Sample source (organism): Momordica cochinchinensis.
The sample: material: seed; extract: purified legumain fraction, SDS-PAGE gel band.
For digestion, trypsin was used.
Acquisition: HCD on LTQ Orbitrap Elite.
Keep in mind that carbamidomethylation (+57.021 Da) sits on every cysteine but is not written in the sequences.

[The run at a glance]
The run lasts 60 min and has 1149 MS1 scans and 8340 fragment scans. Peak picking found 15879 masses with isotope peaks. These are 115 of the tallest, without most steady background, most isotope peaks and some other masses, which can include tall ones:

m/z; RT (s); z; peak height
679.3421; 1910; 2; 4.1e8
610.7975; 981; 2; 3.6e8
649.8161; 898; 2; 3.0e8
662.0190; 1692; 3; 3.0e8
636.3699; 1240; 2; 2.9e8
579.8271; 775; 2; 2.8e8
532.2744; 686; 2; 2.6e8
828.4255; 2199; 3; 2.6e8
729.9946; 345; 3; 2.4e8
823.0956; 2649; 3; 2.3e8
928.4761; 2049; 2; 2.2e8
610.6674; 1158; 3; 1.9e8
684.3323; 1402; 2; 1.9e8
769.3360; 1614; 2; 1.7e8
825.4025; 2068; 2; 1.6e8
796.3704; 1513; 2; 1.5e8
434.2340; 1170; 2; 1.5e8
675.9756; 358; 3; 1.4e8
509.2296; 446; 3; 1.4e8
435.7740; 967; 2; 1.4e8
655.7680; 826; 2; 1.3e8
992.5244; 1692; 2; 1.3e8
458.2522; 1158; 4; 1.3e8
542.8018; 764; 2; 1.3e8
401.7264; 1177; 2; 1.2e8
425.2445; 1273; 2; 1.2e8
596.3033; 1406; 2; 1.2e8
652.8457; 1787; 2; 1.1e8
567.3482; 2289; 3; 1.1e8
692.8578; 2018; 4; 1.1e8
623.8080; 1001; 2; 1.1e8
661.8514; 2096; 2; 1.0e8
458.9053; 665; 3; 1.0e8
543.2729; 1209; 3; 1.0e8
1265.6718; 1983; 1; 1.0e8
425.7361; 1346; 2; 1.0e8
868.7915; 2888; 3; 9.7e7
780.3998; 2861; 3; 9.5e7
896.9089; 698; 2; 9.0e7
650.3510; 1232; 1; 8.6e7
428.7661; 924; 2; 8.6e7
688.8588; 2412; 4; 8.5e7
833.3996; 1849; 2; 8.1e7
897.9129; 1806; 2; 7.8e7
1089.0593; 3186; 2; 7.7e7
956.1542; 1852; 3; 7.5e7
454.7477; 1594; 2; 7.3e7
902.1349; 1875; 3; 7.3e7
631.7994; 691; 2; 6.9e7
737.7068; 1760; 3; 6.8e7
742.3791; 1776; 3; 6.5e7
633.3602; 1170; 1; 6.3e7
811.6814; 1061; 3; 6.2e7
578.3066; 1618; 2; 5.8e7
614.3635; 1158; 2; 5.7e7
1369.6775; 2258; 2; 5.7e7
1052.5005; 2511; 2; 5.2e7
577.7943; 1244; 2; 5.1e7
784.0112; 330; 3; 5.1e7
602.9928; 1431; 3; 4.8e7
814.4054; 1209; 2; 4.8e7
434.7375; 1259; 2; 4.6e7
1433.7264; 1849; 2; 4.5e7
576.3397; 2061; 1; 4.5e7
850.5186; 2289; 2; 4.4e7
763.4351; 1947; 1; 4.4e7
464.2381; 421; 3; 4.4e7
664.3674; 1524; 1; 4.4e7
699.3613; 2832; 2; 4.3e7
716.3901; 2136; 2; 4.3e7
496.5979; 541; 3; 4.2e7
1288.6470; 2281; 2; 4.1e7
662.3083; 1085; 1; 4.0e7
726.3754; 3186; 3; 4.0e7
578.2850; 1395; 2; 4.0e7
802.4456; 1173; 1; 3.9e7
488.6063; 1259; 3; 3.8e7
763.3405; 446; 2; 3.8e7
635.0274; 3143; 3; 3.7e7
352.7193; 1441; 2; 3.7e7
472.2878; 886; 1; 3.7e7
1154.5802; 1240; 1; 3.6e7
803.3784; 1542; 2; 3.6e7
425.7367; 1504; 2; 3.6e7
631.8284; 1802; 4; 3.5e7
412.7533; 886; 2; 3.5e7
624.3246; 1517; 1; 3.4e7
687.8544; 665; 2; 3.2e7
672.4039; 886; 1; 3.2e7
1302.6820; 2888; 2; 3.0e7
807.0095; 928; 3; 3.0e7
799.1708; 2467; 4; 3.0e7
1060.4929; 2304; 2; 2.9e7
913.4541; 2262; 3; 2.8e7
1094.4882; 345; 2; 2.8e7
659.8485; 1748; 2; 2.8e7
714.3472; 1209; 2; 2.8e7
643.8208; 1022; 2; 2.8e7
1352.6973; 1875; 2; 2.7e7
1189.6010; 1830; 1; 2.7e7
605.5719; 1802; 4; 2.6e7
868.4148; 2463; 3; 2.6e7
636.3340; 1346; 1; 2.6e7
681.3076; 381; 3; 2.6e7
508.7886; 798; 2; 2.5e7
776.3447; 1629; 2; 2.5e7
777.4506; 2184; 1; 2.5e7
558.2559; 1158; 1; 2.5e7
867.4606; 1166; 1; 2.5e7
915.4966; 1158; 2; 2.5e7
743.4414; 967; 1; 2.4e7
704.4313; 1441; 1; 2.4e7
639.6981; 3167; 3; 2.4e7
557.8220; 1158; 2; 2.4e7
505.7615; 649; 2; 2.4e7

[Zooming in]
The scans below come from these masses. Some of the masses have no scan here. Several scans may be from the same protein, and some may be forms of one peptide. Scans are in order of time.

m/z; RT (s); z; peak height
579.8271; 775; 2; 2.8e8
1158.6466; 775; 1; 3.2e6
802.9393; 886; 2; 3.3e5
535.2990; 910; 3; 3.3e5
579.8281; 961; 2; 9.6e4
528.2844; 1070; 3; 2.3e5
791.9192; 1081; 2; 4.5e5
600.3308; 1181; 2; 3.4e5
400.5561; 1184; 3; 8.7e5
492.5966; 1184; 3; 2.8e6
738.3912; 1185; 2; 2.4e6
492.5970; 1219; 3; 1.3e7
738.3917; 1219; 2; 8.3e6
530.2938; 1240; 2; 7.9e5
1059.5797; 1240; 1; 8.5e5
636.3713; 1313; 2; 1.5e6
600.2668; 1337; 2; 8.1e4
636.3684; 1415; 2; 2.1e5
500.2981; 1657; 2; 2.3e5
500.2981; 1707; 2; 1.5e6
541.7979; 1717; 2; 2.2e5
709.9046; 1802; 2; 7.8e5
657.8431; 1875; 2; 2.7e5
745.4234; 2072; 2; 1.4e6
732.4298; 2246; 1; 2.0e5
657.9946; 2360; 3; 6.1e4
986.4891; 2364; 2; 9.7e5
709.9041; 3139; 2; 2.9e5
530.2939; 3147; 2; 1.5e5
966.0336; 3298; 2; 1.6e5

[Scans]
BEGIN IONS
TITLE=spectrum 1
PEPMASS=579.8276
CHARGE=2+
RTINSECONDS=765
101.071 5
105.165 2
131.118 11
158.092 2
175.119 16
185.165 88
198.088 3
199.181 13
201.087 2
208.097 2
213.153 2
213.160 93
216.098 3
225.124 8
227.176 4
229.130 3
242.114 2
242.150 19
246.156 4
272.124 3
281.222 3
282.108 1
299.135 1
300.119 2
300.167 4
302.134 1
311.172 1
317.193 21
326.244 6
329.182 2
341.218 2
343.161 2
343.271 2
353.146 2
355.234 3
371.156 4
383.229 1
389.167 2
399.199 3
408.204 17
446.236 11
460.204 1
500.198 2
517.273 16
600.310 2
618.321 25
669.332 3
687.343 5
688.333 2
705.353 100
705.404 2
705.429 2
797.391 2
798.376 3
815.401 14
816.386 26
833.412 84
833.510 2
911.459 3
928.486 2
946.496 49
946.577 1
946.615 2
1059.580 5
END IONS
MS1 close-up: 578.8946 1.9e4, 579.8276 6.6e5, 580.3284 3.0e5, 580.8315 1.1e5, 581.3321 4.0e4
Best hit: VLIQSTAEAAR
ID confidence: 99%
Protein: rRNA N-glycosylase (LOC111023563, A0A6J1DRD7, Momordica charantia)
Explained peaks: 175.119 y1 | 246.156 y2 | 317.193 y3 | 446.236 y4 | 517.273 y5 | 618.321 y6 | 705.353 y7 | 833.412 y8 | 946.496 y9 | 1059.580 y10 | 213.160 b2 | 326.244 b3 | 158.092 y1-NH3 | 229.130 y2-NH3 | 300.167 y3-NH3 | 600.310 y6-H2O | 687.343 y7-H2O | 688.333 y7-NH3 | 815.401 y8-H2O | 816.386 y8-NH3 | 408.204 y8-H2O 2+ | 928.486 y9-H2O | 185.165 a2 | 198.088 int. QS-H2O | 199.181 int. LI-CO | 201.087 int. AE | 216.098 int. QS | 227.176 int. LI | 242.150 int. IQ | 272.124 int. AEA | 302.134 int. TAE | 311.172 int. IQS-H2O | 329.182 int. IQS | 343.161 int. AEAA | 355.234 int. LIQ | 389.167 int. STAE | 101.071 immonium Q

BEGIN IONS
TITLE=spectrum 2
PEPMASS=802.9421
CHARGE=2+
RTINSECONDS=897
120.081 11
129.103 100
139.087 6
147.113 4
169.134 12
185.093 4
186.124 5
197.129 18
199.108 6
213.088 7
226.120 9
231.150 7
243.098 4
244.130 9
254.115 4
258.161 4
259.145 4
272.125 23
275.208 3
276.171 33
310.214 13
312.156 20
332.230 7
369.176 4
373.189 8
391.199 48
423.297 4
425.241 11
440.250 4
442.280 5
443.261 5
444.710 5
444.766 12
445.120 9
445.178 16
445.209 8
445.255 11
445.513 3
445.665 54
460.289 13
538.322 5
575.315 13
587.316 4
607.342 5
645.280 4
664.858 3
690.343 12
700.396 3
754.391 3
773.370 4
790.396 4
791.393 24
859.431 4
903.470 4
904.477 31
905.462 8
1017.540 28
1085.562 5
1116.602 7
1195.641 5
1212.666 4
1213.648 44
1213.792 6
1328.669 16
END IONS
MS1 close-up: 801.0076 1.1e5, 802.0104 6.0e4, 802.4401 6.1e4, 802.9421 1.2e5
Best hit: FKDPVLLTDN[Deamidated]QGKK at M+1
ID confidence: 90%
Protein: rRNA N-glycosylase (LOC111023563, A0A6J1DRD7, Momordica charantia)
Explained peaks: 147.113 y1 | 275.208 y2 | 332.230 y3 | 460.289 y4 | 575.315 y5 | 690.343 y6 | 791.393 y7 | 904.477 y8 | 607.342 y11 2+ | 664.858 y12 2+ | 276.171 b2 | 391.199 b3 | 587.316 b5 | 700.396 b6 | 129.103 y1-H2O | 442.280 y4-H2O | 443.261 y4-NH3 | 773.370 y7-H2O | 258.161 b2-H2O | 259.145 b2-NH3 | 373.189 b3-H2O | 310.214 int. PVL | 312.156 int. DPV | 423.297 int. PVLL | 425.241 int. DPVL | 440.250 int. KDPV | 120.081 immonium F

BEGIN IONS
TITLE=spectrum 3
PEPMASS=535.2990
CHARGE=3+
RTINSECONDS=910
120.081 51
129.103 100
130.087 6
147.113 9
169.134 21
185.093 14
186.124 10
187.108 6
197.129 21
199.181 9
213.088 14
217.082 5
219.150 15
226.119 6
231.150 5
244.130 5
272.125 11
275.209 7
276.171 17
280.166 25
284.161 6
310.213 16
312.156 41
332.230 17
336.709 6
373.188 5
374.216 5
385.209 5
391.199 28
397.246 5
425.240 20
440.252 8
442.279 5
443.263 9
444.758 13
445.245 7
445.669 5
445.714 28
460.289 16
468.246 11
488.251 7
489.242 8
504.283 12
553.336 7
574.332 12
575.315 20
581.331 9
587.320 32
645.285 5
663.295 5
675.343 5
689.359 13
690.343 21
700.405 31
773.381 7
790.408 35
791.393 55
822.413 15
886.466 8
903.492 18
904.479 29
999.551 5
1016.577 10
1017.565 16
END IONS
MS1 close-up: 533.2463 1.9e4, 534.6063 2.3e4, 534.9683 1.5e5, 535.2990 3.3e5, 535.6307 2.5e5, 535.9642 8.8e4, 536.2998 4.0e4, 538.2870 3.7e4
Best hit: FKDPVLLTDN[Deamidated]QGKK
ID confidence: 65%
Also possible: FKDPVLLTDNQGKK at M+1 (25%)
A deamidated peptide is hard to tell from a heavier isotope of the unmodified one.
Protein: rRNA N-glycosylase (LOC111023563, A0A6J1DRD7, Momordica charantia)
Explained peaks for the first candidate: 147.113 y1 | 275.209 y2 | 332.230 y3 | 460.289 y4 | 575.315 y5 | 690.343 y6 | 791.393 y7 | 904.479 y8 | 1017.565 y9 | 276.171 b2 | 391.199 b3 | 488.251 b4 | 587.320 b5 | 700.405 b6 | 129.103 y1-H2O | 130.087 y1-NH3 | 442.279 y4-H2O | 443.263 y4-NH3 | 773.381 y7-H2O | 886.466 y8-H2O | 999.551 y9-H2O | 373.188 b3-H2O | 310.213 int. PVL | 312.156 int. DPV | 425.240 int. DPVL | 440.252 int. KDPV | 120.081 immonium F

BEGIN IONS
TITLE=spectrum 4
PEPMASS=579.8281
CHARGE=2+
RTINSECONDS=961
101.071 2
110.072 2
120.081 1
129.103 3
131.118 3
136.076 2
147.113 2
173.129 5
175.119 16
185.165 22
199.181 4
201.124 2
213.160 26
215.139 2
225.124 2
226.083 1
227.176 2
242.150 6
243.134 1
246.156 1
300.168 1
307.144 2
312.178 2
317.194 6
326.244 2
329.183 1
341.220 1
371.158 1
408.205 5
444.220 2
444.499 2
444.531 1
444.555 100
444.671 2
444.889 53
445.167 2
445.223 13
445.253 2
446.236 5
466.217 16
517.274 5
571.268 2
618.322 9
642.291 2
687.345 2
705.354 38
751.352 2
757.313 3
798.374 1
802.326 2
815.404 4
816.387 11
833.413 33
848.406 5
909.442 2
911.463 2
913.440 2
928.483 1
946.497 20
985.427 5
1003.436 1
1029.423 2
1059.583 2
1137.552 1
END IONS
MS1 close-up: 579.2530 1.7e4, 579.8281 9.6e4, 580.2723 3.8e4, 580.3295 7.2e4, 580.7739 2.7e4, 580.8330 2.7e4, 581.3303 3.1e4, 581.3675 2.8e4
The same precursor as scan 1, but 3 min later. Recurring here: scan 1's y3, y4, y5, y6, y7, y8, y9 and y10.
Best hit: VLIQSTAEAAR
ID confidence: 99%
Protein: rRNA N-glycosylase (LOC111023563, A0A6J1DRD7, Momordica charantia)
Explained peaks: 175.119 y1 | 246.156 y2 | 317.194 y3 | 446.236 y4 | 517.274 y5 | 618.322 y6 | 705.354 y7 | 833.413 y8 | 946.497 y9 | 1059.583 y10 | 213.160 b2 | 326.244 b3 | 300.168 y3-NH3 | 687.345 y7-H2O | 815.404 y8-H2O | 816.387 y8-NH3 | 408.205 y8-H2O 2+ | 928.483 y9-H2O | 185.165 a2 | 199.181 int. LI-CO | 227.176 int. LI | 242.150 int. IQ | 329.183 int. IQS | 101.071 immonium Q

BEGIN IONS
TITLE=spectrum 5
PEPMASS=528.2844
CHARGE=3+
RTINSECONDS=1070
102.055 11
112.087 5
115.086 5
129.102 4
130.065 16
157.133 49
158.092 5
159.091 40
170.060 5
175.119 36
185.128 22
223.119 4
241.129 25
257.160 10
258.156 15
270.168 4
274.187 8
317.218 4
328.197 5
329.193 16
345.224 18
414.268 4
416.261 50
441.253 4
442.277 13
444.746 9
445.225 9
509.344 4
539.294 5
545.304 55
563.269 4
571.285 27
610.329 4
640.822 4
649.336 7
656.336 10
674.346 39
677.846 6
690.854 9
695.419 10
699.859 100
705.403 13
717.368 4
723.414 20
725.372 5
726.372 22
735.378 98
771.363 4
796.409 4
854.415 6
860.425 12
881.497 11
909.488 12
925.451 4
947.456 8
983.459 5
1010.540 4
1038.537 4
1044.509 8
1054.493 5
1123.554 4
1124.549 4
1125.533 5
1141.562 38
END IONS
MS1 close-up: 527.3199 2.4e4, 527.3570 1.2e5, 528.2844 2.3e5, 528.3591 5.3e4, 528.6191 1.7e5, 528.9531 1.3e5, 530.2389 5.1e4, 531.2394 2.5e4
Best hit: LATRPPSWEEAAVR
ID confidence: 99%
Protein: allantoinase (LOC111010798, A0A6J1CH40, Momordica charantia)
Explained peaks: 175.119 y1 | 274.187 y2 | 345.224 y3 | 416.261 y4 | 545.304 y5 | 674.346 y6 | 860.425 y7 | 947.456 y8 | 1044.509 y9 | 1141.562 y10 | 571.285 y10 2+ | 649.336 y11 2+ | 699.859 y12 2+ | 735.378 y13 2+ | 185.128 b2 | 442.277 b4 | 270.168 b5 2+ | 723.414 b7 | 909.488 b8 | 1038.537 b9 | 158.092 y1-NH3 | 257.160 y2-NH3 | 328.197 y3-NH3 | 656.336 y6-H2O | 1123.554 y10-H2O | 640.822 y11-NH3 2+ | 690.854 y12-H2O 2+ | 726.372 y13-H2O 2+ | 705.403 b7-H2O | 157.133 a2 | 695.419 a7 | 881.497 a8 | 1010.540 a9 | 258.156 int. TR | 329.193 int. ATR | 102.055 immonium E | 112.087 immonium R-NH3 | 159.091 immonium W | 1124.549 y10-H2O isotope

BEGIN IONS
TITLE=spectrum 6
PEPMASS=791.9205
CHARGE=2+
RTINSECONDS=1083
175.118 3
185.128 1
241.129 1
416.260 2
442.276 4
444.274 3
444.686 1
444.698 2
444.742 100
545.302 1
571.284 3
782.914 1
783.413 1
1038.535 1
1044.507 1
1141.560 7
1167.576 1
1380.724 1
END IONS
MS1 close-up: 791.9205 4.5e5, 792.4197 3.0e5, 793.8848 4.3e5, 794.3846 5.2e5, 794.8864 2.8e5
The same neutral mass as scan 5, in a different charge state and at about the same time. The peaks in common include that scan's b4, b9, y1, y4, y5, y9, y10 and y10 2+.
Best hit: LATRPPSWEEAAVR
ID confidence: 90%
Protein: allantoinase (LOC111010798, A0A6J1CH40, Momordica charantia)
Explained peaks: 175.118 y1 | 416.260 y4 | 545.302 y5 | 1044.507 y9 | 1141.560 y10 | 571.284 y10 2+ | 185.128 b2 | 442.276 b4 | 1038.535 b9 | 1167.576 b10 | 782.914 p-H2O 2+ | 783.413 p-H2O 2+ isotope

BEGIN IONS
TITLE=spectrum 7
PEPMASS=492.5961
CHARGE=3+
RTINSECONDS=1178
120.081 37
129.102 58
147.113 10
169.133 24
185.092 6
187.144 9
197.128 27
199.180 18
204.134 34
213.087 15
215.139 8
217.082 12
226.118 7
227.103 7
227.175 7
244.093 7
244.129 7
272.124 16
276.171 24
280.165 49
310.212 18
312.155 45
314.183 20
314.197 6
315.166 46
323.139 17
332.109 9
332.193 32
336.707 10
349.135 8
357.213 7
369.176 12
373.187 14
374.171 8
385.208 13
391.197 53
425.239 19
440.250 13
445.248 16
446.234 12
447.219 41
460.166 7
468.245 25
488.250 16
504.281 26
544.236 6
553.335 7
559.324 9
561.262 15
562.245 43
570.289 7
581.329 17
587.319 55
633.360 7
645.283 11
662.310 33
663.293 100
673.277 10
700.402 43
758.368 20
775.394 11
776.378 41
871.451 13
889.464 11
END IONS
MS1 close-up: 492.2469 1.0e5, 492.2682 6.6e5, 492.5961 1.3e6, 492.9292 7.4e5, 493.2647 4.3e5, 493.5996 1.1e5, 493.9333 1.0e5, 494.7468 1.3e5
Best hit: FKDPVLLTDN[Deamidated]QGK
ID confidence: 98%
Protein: rRNA N-glycosylase (LOC111023563, A0A6J1DRD7, Momordica charantia)
Explained peaks: 147.113 y1 | 204.134 y2 | 332.193 y3 | 447.219 y4 | 562.245 y5 | 663.293 y6 | 776.378 y7 | 889.464 y8 | 276.171 b2 | 391.197 b3 | 488.250 b4 | 587.319 b5 | 700.402 b6 | 129.102 y1-H2O | 314.183 y3-H2O | 315.166 y3-NH3 | 544.236 y5-H2O | 645.283 y6-H2O | 758.368 y7-H2O | 871.451 y8-H2O | 373.187 b3-H2O | 374.171 b3-NH3 | 570.289 b5-NH3 | 559.324 a5 | 169.133 int. PV-CO | 185.092 int. DP-CO | 187.144 int. LT-CO | 197.128 int. PV | 199.180 int. LL-CO | 213.087 int. DP | 215.139 int. LT | 217.082 int. TD | 227.175 int. LL | 244.093 int. N[Deamidated]Q | 244.129 int. KD | 310.212 int. PVL | 312.155 int. DPV | 332.109 int. TDN[Deamidated] | 425.239 int. DPVL | 440.250 int. KDPV | 460.166 int. TDN[Deamidated]Q | 120.081 immonium F

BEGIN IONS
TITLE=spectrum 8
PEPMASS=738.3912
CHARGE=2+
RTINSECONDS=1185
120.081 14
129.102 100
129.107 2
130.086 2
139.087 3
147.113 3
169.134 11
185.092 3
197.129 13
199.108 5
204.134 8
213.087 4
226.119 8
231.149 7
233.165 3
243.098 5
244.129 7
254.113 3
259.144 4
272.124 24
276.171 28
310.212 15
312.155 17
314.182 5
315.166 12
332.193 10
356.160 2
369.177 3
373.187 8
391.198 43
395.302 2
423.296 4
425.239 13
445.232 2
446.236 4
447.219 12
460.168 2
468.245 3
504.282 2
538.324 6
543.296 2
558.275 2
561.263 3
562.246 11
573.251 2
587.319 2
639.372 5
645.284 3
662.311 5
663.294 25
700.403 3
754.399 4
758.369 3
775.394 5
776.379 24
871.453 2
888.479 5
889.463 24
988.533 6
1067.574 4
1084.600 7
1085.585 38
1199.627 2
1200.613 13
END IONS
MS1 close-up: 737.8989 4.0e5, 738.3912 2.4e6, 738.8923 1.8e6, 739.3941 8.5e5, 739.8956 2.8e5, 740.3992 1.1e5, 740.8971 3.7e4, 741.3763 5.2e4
The same neutral mass as scan 7, in a different charge state and at about the same time. Recurring here: that scan's y1, y2, y3, y4, y5, y6, y7 and y8.
Best hit: FKDPVLLTDN[Deamidated]QGK
ID confidence: 98%
Protein: rRNA N-glycosylase (LOC111023563, A0A6J1DRD7, Momordica charantia)
Explained peaks: 147.113 y1 | 204.134 y2 | 332.193 y3 | 447.219 y4 | 562.246 y5 | 663.294 y6 | 776.379 y7 | 889.463 y8 | 445.232 y8 2+ | 988.533 y9 | 1085.585 y10 | 543.296 y10 2+ | 1200.613 y11 | 276.171 b2 | 391.198 b3 | 587.319 b5 | 700.403 b6 | 129.102 y1-H2O | 130.086 y1-NH3 | 314.182 y3-H2O | 315.166 y3-NH3 | 645.284 y6-H2O | 758.369 y7-H2O | 871.453 y8-H2O | 1067.574 y10-H2O | 259.144 b2-NH3 | 373.187 b3-H2O | 169.134 int. PV-CO | 185.092 int. DP-CO | 197.129 int. PV | 213.087 int. DP | 244.129 int. KD | 310.212 int. PVL | 312.155 int. DPV | 423.296 int. PVLL | 425.239 int. DPVL | 460.168 int. TDN[Deamidated]Q | 639.372 int. PVLLTD | 120.081 immonium F

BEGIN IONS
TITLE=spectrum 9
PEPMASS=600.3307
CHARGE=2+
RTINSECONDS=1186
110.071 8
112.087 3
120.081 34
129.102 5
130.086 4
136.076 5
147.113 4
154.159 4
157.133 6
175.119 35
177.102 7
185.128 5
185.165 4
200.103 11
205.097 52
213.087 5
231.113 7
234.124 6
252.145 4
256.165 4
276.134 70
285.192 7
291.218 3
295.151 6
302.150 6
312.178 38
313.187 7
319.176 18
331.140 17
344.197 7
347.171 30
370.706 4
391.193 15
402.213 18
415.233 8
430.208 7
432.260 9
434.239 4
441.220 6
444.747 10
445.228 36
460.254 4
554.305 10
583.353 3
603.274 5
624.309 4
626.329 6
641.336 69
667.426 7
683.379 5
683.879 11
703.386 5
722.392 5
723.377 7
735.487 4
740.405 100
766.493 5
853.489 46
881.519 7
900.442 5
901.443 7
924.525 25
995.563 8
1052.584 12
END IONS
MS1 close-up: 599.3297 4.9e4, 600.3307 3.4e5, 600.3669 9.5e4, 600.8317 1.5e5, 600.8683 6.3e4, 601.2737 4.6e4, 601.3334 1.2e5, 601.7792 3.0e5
Best hit: FGAAIVSLEHR
ID confidence: 99%
Protein: Probable serine protease EDA2 (LOC111008474, A0A6J1C577, Momordica charantia)
Explained peaks: 175.119 y1 | 312.178 y2 | 441.220 y3 | 554.305 y4 | 641.336 y5 | 740.405 y6 | 370.706 y6 2+ | 853.489 y7 | 924.525 y8 | 995.563 y9 | 1052.584 y10 | 205.097 b2 | 276.134 b3 | 347.171 b4 | 460.254 b5 | 295.151 y2-NH3 | 624.309 y5-NH3 | 722.392 y6-H2O | 723.377 y6-NH3 | 177.102 a2 | 319.176 a4 | 432.260 a5 | 157.133 int. AI-CO | 185.128 int. AI | 200.103 int. GAA | 256.165 int. AAI | 313.187 int. GAAI | 110.071 immonium H | 112.087 immonium R-NH3 | 120.081 immonium F

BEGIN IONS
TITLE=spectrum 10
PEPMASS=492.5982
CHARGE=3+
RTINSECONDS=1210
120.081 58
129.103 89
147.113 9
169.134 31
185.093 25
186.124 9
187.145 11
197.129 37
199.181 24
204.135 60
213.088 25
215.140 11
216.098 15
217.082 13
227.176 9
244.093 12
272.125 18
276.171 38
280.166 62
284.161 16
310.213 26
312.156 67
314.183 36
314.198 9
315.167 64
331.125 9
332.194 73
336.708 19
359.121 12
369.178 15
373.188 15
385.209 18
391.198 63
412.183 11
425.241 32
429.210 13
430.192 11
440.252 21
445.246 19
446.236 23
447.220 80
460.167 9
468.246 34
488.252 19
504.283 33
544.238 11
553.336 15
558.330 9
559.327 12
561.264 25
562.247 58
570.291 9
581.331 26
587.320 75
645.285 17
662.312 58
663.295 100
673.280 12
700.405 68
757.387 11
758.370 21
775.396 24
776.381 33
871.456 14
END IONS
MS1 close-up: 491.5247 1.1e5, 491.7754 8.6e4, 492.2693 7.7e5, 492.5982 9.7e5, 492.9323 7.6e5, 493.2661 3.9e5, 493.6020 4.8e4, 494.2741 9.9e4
The same neutral mass as scan 8, in a different charge state and at about the same time. Recurring here: that scan's b6, y1, y2, y3, y4, y5, y6 and y7.
Best hit: FKDPVLLTDN[Deamidated]QGK
ID confidence: 95%
Protein: rRNA N-glycosylase (LOC111023563, A0A6J1DRD7, Momordica charantia)
Explained peaks: 147.113 y1 | 204.135 y2 | 332.194 y3 | 447.220 y4 | 562.247 y5 | 663.295 y6 | 776.381 y7 | 276.171 b2 | 391.198 b3 | 488.252 b4 | 587.320 b5 | 700.405 b6 | 129.103 y1-H2O | 186.124 y2-H2O | 314.183 y3-H2O | 315.167 y3-NH3 | 429.210 y4-H2O | 430.192 y4-NH3 | 544.238 y5-H2O | 645.285 y6-H2O | 758.370 y7-H2O | 871.456 y8-H2O | 373.188 b3-H2O | 570.291 b5-NH3 | 559.327 a5 | 169.134 int. PV-CO | 185.093 int. DP-CO | 187.145 int. LT-CO | 197.129 int. PV | 199.181 int. LL-CO | 213.088 int. DP | 215.140 int. LT | 216.098 int. N[Deamidated]Q-CO | 217.082 int. TD | 227.176 int. LL | 244.093 int. N[Deamidated]Q | 310.213 int. PVL | 312.156 int. DPV | 359.121 int. DN[Deamidated]Q | 425.241 int. DPVL | 440.252 int. KDPV | 460.167 int. TDN[Deamidated]Q | 120.081 immonium F

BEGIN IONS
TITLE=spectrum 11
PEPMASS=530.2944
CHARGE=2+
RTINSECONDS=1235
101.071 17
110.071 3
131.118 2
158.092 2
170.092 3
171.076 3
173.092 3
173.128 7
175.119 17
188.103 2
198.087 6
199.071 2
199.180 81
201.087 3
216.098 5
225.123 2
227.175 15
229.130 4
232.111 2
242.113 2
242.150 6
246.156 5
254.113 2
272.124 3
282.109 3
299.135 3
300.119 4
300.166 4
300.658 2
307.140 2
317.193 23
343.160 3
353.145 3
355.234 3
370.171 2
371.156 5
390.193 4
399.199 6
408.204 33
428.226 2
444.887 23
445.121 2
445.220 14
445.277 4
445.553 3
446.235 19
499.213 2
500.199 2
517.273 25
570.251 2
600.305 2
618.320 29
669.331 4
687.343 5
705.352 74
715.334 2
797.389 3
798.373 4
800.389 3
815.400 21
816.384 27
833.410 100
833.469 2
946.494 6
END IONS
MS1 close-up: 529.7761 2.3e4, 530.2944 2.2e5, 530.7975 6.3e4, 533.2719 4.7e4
Against scan 1, this peptide measures about 99.07 Da lighter. Recurring here: that scan's y2, y3, y4, y5, y6, y7, y8 and y9. Shifted by that mass: scan 1's b3 to 227.175 (b2 here).
Best hit: LIQSTAEAAR
ID confidence: 99%
Protein: rRNA N-glycosylase (LOC111023563, A0A6J1DRD7, Momordica charantia)
Explained peaks: 175.119 y1 | 246.156 y2 | 317.193 y3 | 446.235 y4 | 517.273 y5 | 618.320 y6 | 705.352 y7 | 833.410 y8 | 946.494 y9 | 227.175 b2 | 355.234 b3 | 158.092 y1-NH3 | 229.130 y2-NH3 | 300.166 y3-NH3 | 428.226 y4-H2O | 600.305 y6-H2O | 300.658 y6-H2O 2+ | 687.343 y7-H2O | 815.400 y8-H2O | 816.384 y8-NH3 | 408.204 y8-H2O 2+ | 199.180 a2 | 173.092 int. TA | 188.103 int. QS-CO | 198.087 int. QS-H2O | 201.087 int. AE | 216.098 int. QS | 242.150 int. IQ | 254.113 int. AEA-H2O | 272.124 int. AEA | 343.160 int. AEAA | 101.071 immonium Q

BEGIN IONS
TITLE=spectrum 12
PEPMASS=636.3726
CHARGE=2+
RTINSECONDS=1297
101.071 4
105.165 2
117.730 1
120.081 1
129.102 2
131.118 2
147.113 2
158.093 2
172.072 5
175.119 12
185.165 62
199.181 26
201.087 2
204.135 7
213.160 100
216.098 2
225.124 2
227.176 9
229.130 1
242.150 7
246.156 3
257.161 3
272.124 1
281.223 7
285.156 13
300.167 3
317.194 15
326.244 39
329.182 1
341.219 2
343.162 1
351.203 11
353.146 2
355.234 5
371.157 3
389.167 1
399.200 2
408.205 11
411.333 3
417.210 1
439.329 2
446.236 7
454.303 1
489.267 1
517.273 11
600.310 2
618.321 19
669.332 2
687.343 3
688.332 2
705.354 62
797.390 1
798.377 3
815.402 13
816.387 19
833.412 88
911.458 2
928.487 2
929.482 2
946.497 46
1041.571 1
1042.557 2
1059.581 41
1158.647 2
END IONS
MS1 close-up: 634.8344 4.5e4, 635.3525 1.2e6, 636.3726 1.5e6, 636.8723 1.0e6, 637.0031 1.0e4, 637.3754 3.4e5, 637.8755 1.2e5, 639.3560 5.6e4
Relative to scan 4, this peptide measures about 113.09 Da heavier. The peaks in common include scan 4's y3, y4, y5, y6, y7, y8, y9 and y10. Moved by the same mass: scan 4's b2 to 326.244 (b3 here), b3 to 439.329 (b4 here).
Best hit: LVLIQSTAEAAR
ID confidence: 99%
Protein: rRNA N-glycosylase (LOC111023563, A0A6J1DRD7, Momordica charantia)
Explained peaks: 175.119 y1 | 246.156 y2 | 317.194 y3 | 446.236 y4 | 517.273 y5 | 618.321 y6 | 705.354 y7 | 833.412 y8 | 417.210 y8 2+ | 946.497 y9 | 1059.581 y10 | 1158.647 y11 | 213.160 b2 | 326.244 b3 | 439.329 b4 | 158.093 y1-NH3 | 229.130 y2-NH3 | 300.167 y3-NH3 | 600.310 y6-H2O | 687.343 y7-H2O | 688.332 y7-NH3 | 815.402 y8-H2O | 816.387 y8-NH3 | 408.205 y8-H2O 2+ | 928.487 y9-H2O | 1041.571 y10-H2O | 1042.557 y10-NH3 | 185.165 a2 | 411.333 a4 | 199.181 int. LI-CO | 201.087 int. AE | 216.098 int. QS | 227.176 int. LI | 242.150 int. IQ | 272.124 int. AEA | 329.182 int. IQS | 343.162 int. AEAA | 355.234 int. LIQ | 389.167 int. STAE | 454.303 int. VLIQ | 101.071 immonium Q | 929.482 y9-H2O isotope

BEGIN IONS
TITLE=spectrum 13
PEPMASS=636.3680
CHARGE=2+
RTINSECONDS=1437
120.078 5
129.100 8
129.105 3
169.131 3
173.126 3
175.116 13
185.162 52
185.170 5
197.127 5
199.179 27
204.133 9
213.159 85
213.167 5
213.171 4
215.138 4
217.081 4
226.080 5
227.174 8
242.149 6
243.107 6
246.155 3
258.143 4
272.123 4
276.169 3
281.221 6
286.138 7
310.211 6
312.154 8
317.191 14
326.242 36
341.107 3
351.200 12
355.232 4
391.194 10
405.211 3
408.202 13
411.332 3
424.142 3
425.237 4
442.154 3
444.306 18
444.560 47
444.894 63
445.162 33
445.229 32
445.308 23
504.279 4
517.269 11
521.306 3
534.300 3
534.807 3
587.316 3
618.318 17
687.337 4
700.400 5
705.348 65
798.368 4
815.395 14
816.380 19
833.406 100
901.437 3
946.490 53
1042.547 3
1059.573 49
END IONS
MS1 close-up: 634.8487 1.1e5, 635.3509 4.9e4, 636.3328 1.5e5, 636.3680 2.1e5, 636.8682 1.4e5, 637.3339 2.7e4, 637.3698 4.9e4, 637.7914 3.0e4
The same precursor as scan 12, but 2 min later. Shared peaks include that scan's y2, y3, y5, y6, y7, y8, y9 and y10.
Best hit: LVLIQSTAEAAR
ID confidence: 99%
Protein: rRNA N-glycosylase (LOC111023563, A0A6J1DRD7, Momordica charantia)
Explained peaks: 175.116 y1 | 246.155 y2 | 317.191 y3 | 517.269 y5 | 618.318 y6 | 705.348 y7 | 833.406 y8 | 946.490 y9 | 1059.573 y10 | 213.159 b2 | 326.242 b3 | 687.337 y7-H2O | 815.395 y8-H2O | 816.380 y8-NH3 | 408.202 y8-H2O 2+ | 1042.547 y10-NH3 | 185.162 a2 | 199.179 int. LI-CO | 227.174 int. LI | 242.149 int. IQ | 272.123 int. AEA | 355.232 int. LIQ

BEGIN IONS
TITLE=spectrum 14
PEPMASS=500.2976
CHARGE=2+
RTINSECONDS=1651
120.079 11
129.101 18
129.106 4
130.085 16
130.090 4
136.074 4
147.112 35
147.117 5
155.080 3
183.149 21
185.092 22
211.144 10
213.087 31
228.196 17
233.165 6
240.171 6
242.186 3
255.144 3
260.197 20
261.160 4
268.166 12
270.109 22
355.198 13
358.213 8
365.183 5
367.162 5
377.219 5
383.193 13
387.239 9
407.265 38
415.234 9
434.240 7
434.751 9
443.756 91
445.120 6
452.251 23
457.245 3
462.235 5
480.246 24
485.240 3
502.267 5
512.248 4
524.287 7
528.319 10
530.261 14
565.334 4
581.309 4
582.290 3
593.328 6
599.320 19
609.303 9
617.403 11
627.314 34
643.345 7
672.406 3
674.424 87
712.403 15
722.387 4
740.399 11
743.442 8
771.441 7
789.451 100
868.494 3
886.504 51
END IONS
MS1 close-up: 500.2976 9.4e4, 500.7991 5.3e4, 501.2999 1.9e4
Best hit: LPDGPIFLK
ID confidence: 99%
Protein: Probable serine protease EDA2 (LOC111008474, A0A6J1C577, Momordica charantia)
Explained peaks: 147.112 y1 | 260.197 y2 | 407.265 y3 | 617.403 y5 | 674.424 y6 | 789.451 y7 | 886.504 y8 | 443.756 y8 2+ | 211.144 b2 | 383.193 b4 | 480.246 b5 | 593.328 b6 | 740.399 b7 | 129.101 y1-H2O | 130.085 y1-NH3 | 242.186 y2-H2O | 771.441 y7-H2O | 868.494 y8-H2O | 434.751 y8-H2O 2+ | 365.183 b4-H2O | 462.235 b5-H2O | 722.387 b7-H2O | 183.149 a2 | 355.198 a4 | 452.251 a5 | 565.334 a6 | 712.403 a7 | 155.080 int. GP | 185.092 int. PD-CO | 213.087 int. PD | 233.165 int. IF-CO | 261.160 int. IF | 268.166 int. GPI | 270.109 int. PDG | 358.213 int. PIF | 367.162 int. PDGP | 415.234 int. GPIF | 627.314 int. PDGPIF | 120.079 immonium F

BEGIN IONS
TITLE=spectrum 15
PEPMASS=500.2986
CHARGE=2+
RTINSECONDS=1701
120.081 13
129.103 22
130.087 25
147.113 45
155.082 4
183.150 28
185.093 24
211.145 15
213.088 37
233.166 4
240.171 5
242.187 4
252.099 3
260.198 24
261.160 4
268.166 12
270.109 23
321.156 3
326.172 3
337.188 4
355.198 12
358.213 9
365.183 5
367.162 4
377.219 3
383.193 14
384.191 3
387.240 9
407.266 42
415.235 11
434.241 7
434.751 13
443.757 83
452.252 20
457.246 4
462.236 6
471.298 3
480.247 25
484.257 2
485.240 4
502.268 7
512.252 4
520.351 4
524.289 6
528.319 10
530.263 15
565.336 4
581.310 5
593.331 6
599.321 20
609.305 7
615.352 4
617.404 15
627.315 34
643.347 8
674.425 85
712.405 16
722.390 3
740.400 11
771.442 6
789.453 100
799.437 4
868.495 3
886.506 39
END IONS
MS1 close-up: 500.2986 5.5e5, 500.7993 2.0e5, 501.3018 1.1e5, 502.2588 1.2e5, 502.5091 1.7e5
Same precursor as scan 14. Recurring here: scan 14's y1, y2, y3, y5, y6, y7, y8 and y8 2+.
Best hit: LPDGPIFLK
ID confidence: 99%
Protein: Probable serine protease EDA2 (LOC111008474, A0A6J1C577, Momordica charantia)
Explained peaks: 147.113 y1 | 260.198 y2 | 407.266 y3 | 520.351 y4 | 617.404 y5 | 674.425 y6 | 789.453 y7 | 886.506 y8 | 443.757 y8 2+ | 211.145 b2 | 326.172 b3 | 383.193 b4 | 480.247 b5 | 593.331 b6 | 740.400 b7 | 129.103 y1-H2O | 130.087 y1-NH3 | 242.187 y2-H2O | 771.442 y7-H2O | 868.495 y8-H2O | 434.751 y8-H2O 2+ | 365.183 b4-H2O | 462.236 b5-H2O | 722.390 b7-H2O | 183.150 a2 | 355.198 a4 | 452.252 a5 | 565.336 a6 | 712.405 a7 | 155.082 int. GP | 185.093 int. PD-CO | 213.088 int. PD | 233.166 int. IF-CO | 261.160 int. IF | 268.166 int. GPI | 270.109 int. PDG | 358.213 int. PIF | 367.162 int. PDGP | 415.235 int. GPIF | 471.298 int. PIFL | 627.315 int. PDGPIF | 120.081 immonium F

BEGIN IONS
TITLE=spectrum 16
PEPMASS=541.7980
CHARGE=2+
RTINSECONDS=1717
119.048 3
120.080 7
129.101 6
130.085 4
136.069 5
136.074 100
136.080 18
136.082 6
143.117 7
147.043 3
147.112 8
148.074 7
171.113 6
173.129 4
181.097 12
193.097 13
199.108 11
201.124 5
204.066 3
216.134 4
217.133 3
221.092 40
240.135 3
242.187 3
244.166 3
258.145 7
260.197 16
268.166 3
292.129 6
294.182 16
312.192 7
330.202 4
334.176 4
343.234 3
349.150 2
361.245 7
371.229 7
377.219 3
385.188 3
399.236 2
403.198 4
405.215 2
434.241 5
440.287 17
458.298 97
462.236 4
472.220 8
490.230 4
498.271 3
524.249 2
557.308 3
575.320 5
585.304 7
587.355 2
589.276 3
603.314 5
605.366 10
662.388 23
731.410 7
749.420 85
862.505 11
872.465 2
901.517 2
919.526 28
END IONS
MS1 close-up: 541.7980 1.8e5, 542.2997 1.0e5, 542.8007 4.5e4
Best hit: YGISGFPTLK
ID confidence: 99%
Protein: protein disulfide-isomerase (LOC111018238, A0A6J1D8J3, Momordica charantia)
Explained peaks: 147.112 y1 | 260.197 y2 | 361.245 y3 | 458.298 y4 | 605.366 y5 | 662.388 y6 | 749.420 y7 | 862.505 y8 | 919.526 y9 | 221.092 b2 | 334.176 b3 | 129.101 y1-H2O | 130.085 y1-NH3 | 242.187 y2-H2O | 343.234 y3-H2O | 440.287 y4-H2O | 587.355 y5-H2O | 294.182 y5-H2O 2+ | 731.410 y7-H2O | 901.517 y9-H2O | 403.198 b4-H2O | 193.097 a2 | 143.117 int. GI-CO | 171.113 int. GI | 173.129 int. IS-CO | 181.097 int. PT-H2O | 199.108 int. PT | 201.124 int. IS | 240.135 int. GIS-H2O | 258.145 int. GIS | 292.129 int. SGF | 312.192 int. PTL | 405.215 int. ISGF | 120.080 immonium F | 136.074 immonium Y

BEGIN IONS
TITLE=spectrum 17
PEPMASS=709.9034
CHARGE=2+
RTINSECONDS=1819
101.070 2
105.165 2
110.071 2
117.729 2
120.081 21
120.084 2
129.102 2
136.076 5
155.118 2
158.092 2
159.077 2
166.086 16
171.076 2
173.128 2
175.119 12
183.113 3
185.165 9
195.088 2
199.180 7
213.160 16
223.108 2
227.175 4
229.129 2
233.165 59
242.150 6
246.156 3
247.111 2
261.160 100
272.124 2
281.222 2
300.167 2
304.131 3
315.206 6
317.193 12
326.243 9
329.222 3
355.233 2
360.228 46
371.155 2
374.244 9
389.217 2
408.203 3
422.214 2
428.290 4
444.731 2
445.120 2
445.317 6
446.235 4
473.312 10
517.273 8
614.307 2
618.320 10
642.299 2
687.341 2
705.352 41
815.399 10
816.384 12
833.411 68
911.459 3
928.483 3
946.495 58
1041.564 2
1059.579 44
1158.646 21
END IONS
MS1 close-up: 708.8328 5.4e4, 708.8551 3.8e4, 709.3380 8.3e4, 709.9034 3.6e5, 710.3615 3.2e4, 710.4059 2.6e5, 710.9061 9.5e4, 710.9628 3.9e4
Against scan 12, this peptide measures about 147.06 Da heavier. Shared peaks include that scan's y4, y5, y6, y7, y8, y9, y10 and y11. Shifted by that mass: scan 12's b2 to 360.228 (b3 here), b3 to 473.312 (b4 here).
Best hit: FLVLIQSTAEAAR
ID confidence: 99%
Protein: rRNA N-glycosylase (LOC111023563, A0A6J1DRD7, Momordica charantia)
Explained peaks: 175.119 y1 | 246.156 y2 | 317.193 y3 | 446.235 y4 | 517.273 y5 | 618.320 y6 | 705.352 y7 | 833.411 y8 | 946.495 y9 | 1059.579 y10 | 1158.646 y11 | 261.160 b2 | 360.228 b3 | 473.312 b4 | 158.092 y1-NH3 | 229.129 y2-NH3 | 300.167 y3-NH3 | 687.341 y7-H2O | 815.399 y8-H2O | 816.384 y8-NH3 | 408.203 y8-H2O 2+ | 928.483 y9-H2O | 1041.564 y10-H2O | 233.165 a2 | 445.317 a4 | 185.165 int. LV-CO | 199.180 int. LI-CO | 213.160 int. LV | 227.175 int. LI | 242.150 int. IQ | 272.124 int. AEA | 326.243 int. LVL | 355.233 int. LIQ | 101.070 immonium Q | 120.081 immonium F

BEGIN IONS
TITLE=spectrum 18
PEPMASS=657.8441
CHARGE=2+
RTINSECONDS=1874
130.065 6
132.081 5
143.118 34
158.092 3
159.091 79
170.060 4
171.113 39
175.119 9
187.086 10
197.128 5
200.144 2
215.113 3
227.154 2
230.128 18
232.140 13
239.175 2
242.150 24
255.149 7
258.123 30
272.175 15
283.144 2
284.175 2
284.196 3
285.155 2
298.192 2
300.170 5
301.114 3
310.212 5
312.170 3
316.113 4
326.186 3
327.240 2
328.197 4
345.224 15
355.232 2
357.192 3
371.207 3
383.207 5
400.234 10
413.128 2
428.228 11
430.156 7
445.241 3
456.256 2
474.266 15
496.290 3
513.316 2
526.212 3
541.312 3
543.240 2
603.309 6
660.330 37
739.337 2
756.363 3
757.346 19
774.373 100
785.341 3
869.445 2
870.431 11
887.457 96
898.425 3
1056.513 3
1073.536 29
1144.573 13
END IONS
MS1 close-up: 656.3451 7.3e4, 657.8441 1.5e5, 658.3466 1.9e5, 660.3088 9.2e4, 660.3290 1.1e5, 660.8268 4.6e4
Best hit: GLAWLNGEEIGR
ID confidence: 99%
Protein: Beta-galactosidase (LOC111024388, A0A6J1DU81, Momordica charantia)
Explained peaks: 175.119 y1 | 232.140 y2 | 345.224 y3 | 474.266 y4 | 603.309 y5 | 660.330 y6 | 774.373 y7 | 887.457 y8 | 1073.536 y9 | 1144.573 y10 | 171.113 b2 | 242.150 b3 | 428.228 b4 | 541.312 b5 | 158.092 y1-NH3 | 215.113 y2-NH3 | 328.197 y3-NH3 | 456.256 y4-H2O | 756.363 y7-H2O | 757.346 y7-NH3 | 869.445 y8-H2O | 870.431 y8-NH3 | 1056.513 y9-NH3 | 143.118 a2 | 400.234 a4 | 513.316 a5 | 230.128 int. AW-CO | 258.123 int. AW | 272.175 int. WL-CO | 285.155 int. LNG | 300.170 int. WL | 301.114 int. NGE | 316.113 int. GEE | 371.207 int. LAW | 430.156 int. NGEE | 159.091 immonium W

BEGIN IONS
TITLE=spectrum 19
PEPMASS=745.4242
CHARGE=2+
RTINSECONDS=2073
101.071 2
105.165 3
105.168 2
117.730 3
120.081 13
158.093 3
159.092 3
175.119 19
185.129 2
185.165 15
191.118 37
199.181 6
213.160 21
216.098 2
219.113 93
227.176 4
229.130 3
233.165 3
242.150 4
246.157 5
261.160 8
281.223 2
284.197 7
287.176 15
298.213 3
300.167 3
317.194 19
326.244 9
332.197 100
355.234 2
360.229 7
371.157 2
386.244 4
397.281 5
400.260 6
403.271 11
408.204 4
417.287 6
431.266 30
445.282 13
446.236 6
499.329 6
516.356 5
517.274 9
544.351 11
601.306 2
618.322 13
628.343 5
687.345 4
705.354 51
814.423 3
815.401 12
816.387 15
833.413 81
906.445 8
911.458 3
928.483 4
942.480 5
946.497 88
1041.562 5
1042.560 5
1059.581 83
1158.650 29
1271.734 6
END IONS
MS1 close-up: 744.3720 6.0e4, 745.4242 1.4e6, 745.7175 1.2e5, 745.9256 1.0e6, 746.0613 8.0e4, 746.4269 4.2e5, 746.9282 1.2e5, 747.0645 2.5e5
Relative to scan 17, this peptide measures about 71.04 Da heavier. Recurring here: that scan's y4, y5, y6, y7, y8, y9, y10 and y11. Moved by the same mass: that scan's b2 to 332.197 (b3 here), b3 to 431.266 (b4 here), b4 to 544.351 (b5 here).
Best hit: AFLVLIQSTAEAAR
ID confidence: 99%
Protein: rRNA N-glycosylase (LOC111023563, A0A6J1DRD7, Momordica charantia)
Explained peaks: 175.119 y1 | 246.157 y2 | 317.194 y3 | 446.236 y4 | 517.274 y5 | 618.322 y6 | 705.354 y7 | 833.413 y8 | 946.497 y9 | 1059.581 y10 | 1158.650 y11 | 1271.734 y12 | 219.113 b2 | 332.197 b3 | 431.266 b4 | 544.351 b5 | 158.093 y1-NH3 | 229.130 y2-NH3 | 300.167 y3-NH3 | 687.345 y7-H2O | 815.401 y8-H2O | 816.387 y8-NH3 | 408.204 y8-H2O 2+ | 928.483 y9-H2O | 1041.562 y10-H2O | 1042.560 y10-NH3 | 191.118 a2 | 403.271 a4 | 516.356 a5 | 185.165 int. LV-CO | 199.181 int. LI-CO | 213.160 int. LV | 216.098 int. QS | 227.176 int. LI | 233.165 int. FL-CO | 242.150 int. IQ | 261.160 int. FL | 326.244 int. LVL | 355.234 int. LIQ | 360.229 int. FLV | 101.071 immonium Q | 120.081 immonium F

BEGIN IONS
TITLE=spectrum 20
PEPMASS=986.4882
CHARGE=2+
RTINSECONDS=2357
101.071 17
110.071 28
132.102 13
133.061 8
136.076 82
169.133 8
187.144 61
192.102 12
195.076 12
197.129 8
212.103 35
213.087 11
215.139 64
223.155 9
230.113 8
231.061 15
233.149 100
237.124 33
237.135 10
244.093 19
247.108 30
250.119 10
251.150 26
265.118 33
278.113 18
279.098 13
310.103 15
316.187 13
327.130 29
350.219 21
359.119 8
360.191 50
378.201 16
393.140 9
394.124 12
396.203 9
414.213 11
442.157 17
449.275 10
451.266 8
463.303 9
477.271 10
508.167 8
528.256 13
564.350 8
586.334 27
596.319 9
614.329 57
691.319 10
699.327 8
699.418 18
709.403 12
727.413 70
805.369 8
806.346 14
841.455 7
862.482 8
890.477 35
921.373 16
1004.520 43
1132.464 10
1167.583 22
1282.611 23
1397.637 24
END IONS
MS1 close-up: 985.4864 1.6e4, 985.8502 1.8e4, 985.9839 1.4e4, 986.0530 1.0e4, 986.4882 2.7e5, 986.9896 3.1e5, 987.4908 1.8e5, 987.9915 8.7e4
Best hit: YTLVHLYNYDDQTITL
ID confidence: 99%
Protein: rRNA N-glycosylase (LOC111023563, A0A6J1DRD7, Momordica charantia)
Explained peaks: 132.102 y1 | 233.149 y2 | 265.118 b2 | 378.201 b3 | 477.271 b4 | 614.329 b5 | 727.413 b6 | 890.477 b7 | 1004.520 b8 | 1167.583 b9 | 1282.611 b10 | 1397.637 b11 | 699.327 b11 2+ | 215.139 y2-H2O | 247.108 b2-H2O | 360.191 b3-H2O | 596.319 b5-H2O | 709.403 b6-H2O | 805.369 b13-NH3 2+ | 237.124 a2 | 449.275 a4 | 586.334 a5 | 699.418 a6 | 862.482 a7 | 212.103 int. QT-H2O | 223.155 int. HL-CO | 230.113 int. QT | 231.061 int. DD | 237.135 int. VH | 244.093 int. DQ | 250.119 int. YN-CO | 251.150 int. HL | 278.113 int. YN | 279.098 int. YD | 316.187 int. TIT | 350.219 int. LVH | 359.119 int. DDQ | 393.140 int. NYD | 394.124 int. YDD | 414.213 int. HLY | 451.266 int. TLVH | 463.303 int. LVHL | 508.167 int. NYDD | 528.256 int. HLYN | 101.071 immonium Q | 110.071 immonium H | 136.076 immonium Y

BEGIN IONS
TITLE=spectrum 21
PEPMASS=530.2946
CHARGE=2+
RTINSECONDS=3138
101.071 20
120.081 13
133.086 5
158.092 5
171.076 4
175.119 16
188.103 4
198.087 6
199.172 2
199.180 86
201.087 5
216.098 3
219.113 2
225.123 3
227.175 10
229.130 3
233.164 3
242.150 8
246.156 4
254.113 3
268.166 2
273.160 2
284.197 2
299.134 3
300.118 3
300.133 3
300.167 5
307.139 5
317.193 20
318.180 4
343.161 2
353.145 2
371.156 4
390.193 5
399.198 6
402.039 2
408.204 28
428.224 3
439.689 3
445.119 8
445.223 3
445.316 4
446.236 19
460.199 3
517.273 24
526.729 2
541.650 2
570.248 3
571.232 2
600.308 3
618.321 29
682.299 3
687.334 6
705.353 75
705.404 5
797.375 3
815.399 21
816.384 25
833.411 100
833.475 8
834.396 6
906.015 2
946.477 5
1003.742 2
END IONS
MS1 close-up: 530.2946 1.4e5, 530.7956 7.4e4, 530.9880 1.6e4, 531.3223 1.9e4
Same precursor as scan 11, but 32 min later. Recurring here: scan 11's y1, y2, y3, y4, y5, y6, y7 and y8.
Best hit: LIQSTAEAAR
ID confidence: 99%
Protein: rRNA N-glycosylase (LOC111023563, A0A6J1DRD7, Momordica charantia)
Explained peaks: 175.119 y1 | 246.156 y2 | 317.193 y3 | 446.236 y4 | 517.273 y5 | 618.321 y6 | 705.353 y7 | 833.411 y8 | 227.175 b2 | 158.092 y1-NH3 | 229.130 y2-NH3 | 300.167 y3-NH3 | 428.224 y4-H2O | 600.308 y6-H2O | 815.399 y8-H2O | 816.384 y8-NH3 | 408.204 y8-H2O 2+ | 199.180 a2 | 188.103 int. QS-CO | 198.087 int. QS-H2O | 201.087 int. AE | 216.098 int. QS | 242.150 int. IQ | 343.161 int. AEAA | 101.071 immonium Q

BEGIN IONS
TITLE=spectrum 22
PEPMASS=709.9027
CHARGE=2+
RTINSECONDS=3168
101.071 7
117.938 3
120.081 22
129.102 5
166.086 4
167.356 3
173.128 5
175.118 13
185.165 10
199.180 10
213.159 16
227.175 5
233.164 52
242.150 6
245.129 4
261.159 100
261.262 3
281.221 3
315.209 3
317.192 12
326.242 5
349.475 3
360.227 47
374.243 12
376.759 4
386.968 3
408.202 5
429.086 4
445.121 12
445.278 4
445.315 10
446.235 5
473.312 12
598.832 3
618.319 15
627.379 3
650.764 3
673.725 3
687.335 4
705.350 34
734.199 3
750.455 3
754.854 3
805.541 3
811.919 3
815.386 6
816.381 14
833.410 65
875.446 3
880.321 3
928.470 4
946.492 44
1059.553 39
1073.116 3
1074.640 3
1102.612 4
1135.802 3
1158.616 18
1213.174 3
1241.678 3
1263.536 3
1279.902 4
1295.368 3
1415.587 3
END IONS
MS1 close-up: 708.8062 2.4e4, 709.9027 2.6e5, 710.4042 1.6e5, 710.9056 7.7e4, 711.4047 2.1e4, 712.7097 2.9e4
Same precursor as scan 17, but 22 min later. The peaks in common include that scan's b4, y1, y3, y4, y6, y7, y8 and y9.
Best hit: FLVLIQSTAEAAR
ID confidence: 99%
Protein: rRNA N-glycosylase (LOC111023563, A0A6J1DRD7, Momordica charantia)
Explained peaks: 175.118 y1 | 317.192 y3 | 446.235 y4 | 618.319 y6 | 705.350 y7 | 833.410 y8 | 946.492 y9 | 261.159 b2 | 360.227 b3 | 473.312 b4 | 1102.612 b10 | 687.335 y7-H2O | 816.381 y8-NH3 | 408.202 y8-H2O 2+ | 233.164 a2 | 445.315 a4 | 185.165 int. LV-CO | 199.180 int. LI-CO | 213.159 int. LV | 227.175 int. LI | 242.150 int. IQ | 326.242 int. LVL | 101.071 immonium Q | 120.081 immonium F

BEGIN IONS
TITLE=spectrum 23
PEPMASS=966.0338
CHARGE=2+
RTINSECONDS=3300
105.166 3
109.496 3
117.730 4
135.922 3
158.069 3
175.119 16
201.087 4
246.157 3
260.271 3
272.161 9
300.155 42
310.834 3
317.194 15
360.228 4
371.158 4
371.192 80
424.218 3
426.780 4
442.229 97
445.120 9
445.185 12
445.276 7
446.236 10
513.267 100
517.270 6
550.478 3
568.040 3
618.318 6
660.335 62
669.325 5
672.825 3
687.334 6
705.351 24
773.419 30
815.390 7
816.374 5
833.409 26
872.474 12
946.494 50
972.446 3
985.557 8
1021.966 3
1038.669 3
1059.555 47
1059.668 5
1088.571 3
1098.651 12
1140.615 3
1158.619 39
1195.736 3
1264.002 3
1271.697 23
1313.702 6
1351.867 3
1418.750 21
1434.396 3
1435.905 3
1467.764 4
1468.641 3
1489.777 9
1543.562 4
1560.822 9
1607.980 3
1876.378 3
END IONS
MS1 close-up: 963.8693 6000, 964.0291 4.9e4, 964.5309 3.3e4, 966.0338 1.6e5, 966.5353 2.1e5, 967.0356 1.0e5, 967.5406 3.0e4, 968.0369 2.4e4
Against scan 19, this peptide measures about 441.22 Da heavier. Shared peaks include that scan's y2, y3, y4, y5, y6, y7, y8 and y9. Moved by the same mass: scan 19's b2 to 660.335 (b7 here), b3 to 773.419 (b8 here).
Best hit: N[Deamidated]AIAAAFLVLIQSTAEAAR
ID confidence: 99%
Protein: rRNA N-glycosylase (LOC111023563, A0A6J1DRD7, Momordica charantia)
Explained peaks: 175.119 y1 | 246.157 y2 | 317.194 y3 | 446.236 y4 | 517.270 y5 | 618.318 y6 | 705.351 y7 | 833.409 y8 | 946.494 y9 | 300.155 b3 | 371.192 b4 | 442.229 b5 | 513.267 b6 | 660.335 b7 | 773.419 b8 | 1098.651 b11 | 687.334 y7-H2O | 815.390 y8-H2O | 816.374 y8-NH3 | 424.218 b5-H2O | 272.161 a3 | 201.087 int. AE | 360.228 int. FLV

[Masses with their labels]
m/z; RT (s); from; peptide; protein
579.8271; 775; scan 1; VLIQSTAEAAR; rRNA N-glycosylase (A0A6J1DRD7)
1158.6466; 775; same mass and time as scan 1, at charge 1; VLIQSTAEAAR; rRNA N-glycosylase (A0A6J1DRD7)
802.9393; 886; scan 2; FKDPVLLTDN[Deamidated]QGKK at M+1; rRNA N-glycosylase (A0A6J1DRD7)
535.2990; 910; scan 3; FKDPVLLTDN[Deamidated]QGKK (uncertain); rRNA N-glycosylase (A0A6J1DRD7)
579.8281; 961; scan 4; VLIQSTAEAAR; rRNA N-glycosylase (A0A6J1DRD7)
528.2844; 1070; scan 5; LATRPPSWEEAAVR; allantoinase (A0A6J1CH40)
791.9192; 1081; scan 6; LATRPPSWEEAAVR; allantoinase (A0A6J1CH40)
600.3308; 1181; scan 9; FGAAIVSLEHR; Probable serine protease EDA2 (A0A6J1C577)
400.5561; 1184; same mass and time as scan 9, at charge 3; FGAAIVSLEHR; Probable serine protease EDA2 (A0A6J1C577)
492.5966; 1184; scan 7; FKDPVLLTDN[Deamidated]QGK; rRNA N-glycosylase (A0A6J1DRD7)
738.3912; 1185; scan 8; FKDPVLLTDN[Deamidated]QGK; rRNA N-glycosylase (A0A6J1DRD7)
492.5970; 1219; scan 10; FKDPVLLTDN[Deamidated]QGK; rRNA N-glycosylase (A0A6J1DRD7)
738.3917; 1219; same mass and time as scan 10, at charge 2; FKDPVLLTDN[Deamidated]QGK; rRNA N-glycosylase (A0A6J1DRD7)
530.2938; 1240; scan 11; LIQSTAEAAR; rRNA N-glycosylase (A0A6J1DRD7)
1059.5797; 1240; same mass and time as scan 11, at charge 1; LIQSTAEAAR; rRNA N-glycosylase (A0A6J1DRD7)
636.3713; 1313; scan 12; LVLIQSTAEAAR; rRNA N-glycosylase (A0A6J1DRD7)
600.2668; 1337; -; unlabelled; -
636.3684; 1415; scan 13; LVLIQSTAEAAR; rRNA N-glycosylase (A0A6J1DRD7)
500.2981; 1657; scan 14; LPDGPIFLK; Probable serine protease EDA2 (A0A6J1C577)
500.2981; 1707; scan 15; LPDGPIFLK; Probable serine protease EDA2 (A0A6J1C577)
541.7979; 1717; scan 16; YGISGFPTLK; protein disulfide-isomerase (A0A6J1D8J3)
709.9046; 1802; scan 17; FLVLIQSTAEAAR; rRNA N-glycosylase (A0A6J1DRD7)
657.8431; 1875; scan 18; GLAWLNGEEIGR; Beta-galactosidase (A0A6J1DU81)
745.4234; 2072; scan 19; AFLVLIQSTAEAAR; rRNA N-glycosylase (A0A6J1DRD7)
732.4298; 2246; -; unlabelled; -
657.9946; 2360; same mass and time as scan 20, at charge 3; YTLVHLYNYDDQTITL; rRNA N-glycosylase (A0A6J1DRD7)
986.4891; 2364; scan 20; YTLVHLYNYDDQTITL; rRNA N-glycosylase (A0A6J1DRD7)
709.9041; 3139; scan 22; FLVLIQSTAEAAR; rRNA N-glycosylase (A0A6J1DRD7)
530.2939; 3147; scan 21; LIQSTAEAAR; rRNA N-glycosylase (A0A6J1DRD7)
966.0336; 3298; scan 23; N[Deamidated]AIAAAFLVLIQSTAEAAR; rRNA N-glycosylase (A0A6J1DRD7)

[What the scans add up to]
- Scans 1, 2, 3, 4, 7, 8, 10, 11, 12, 13, 17, 19, 20, 21, 22 and 23: 9 peptides of rRNA N-glycosylase (LOC111023563, A0A6J1DRD7, Momordica charantia). These scans cover residues 72-87, 173-191 and 237-250 of its 297 residues.
- Scans 9, 14 and 15: 2 peptides of Probable serine protease EDA2 (LOC111008474, A0A6J1C577, Momordica charantia). These scans cover residues 85-93 and 115-125 of its 495 residues.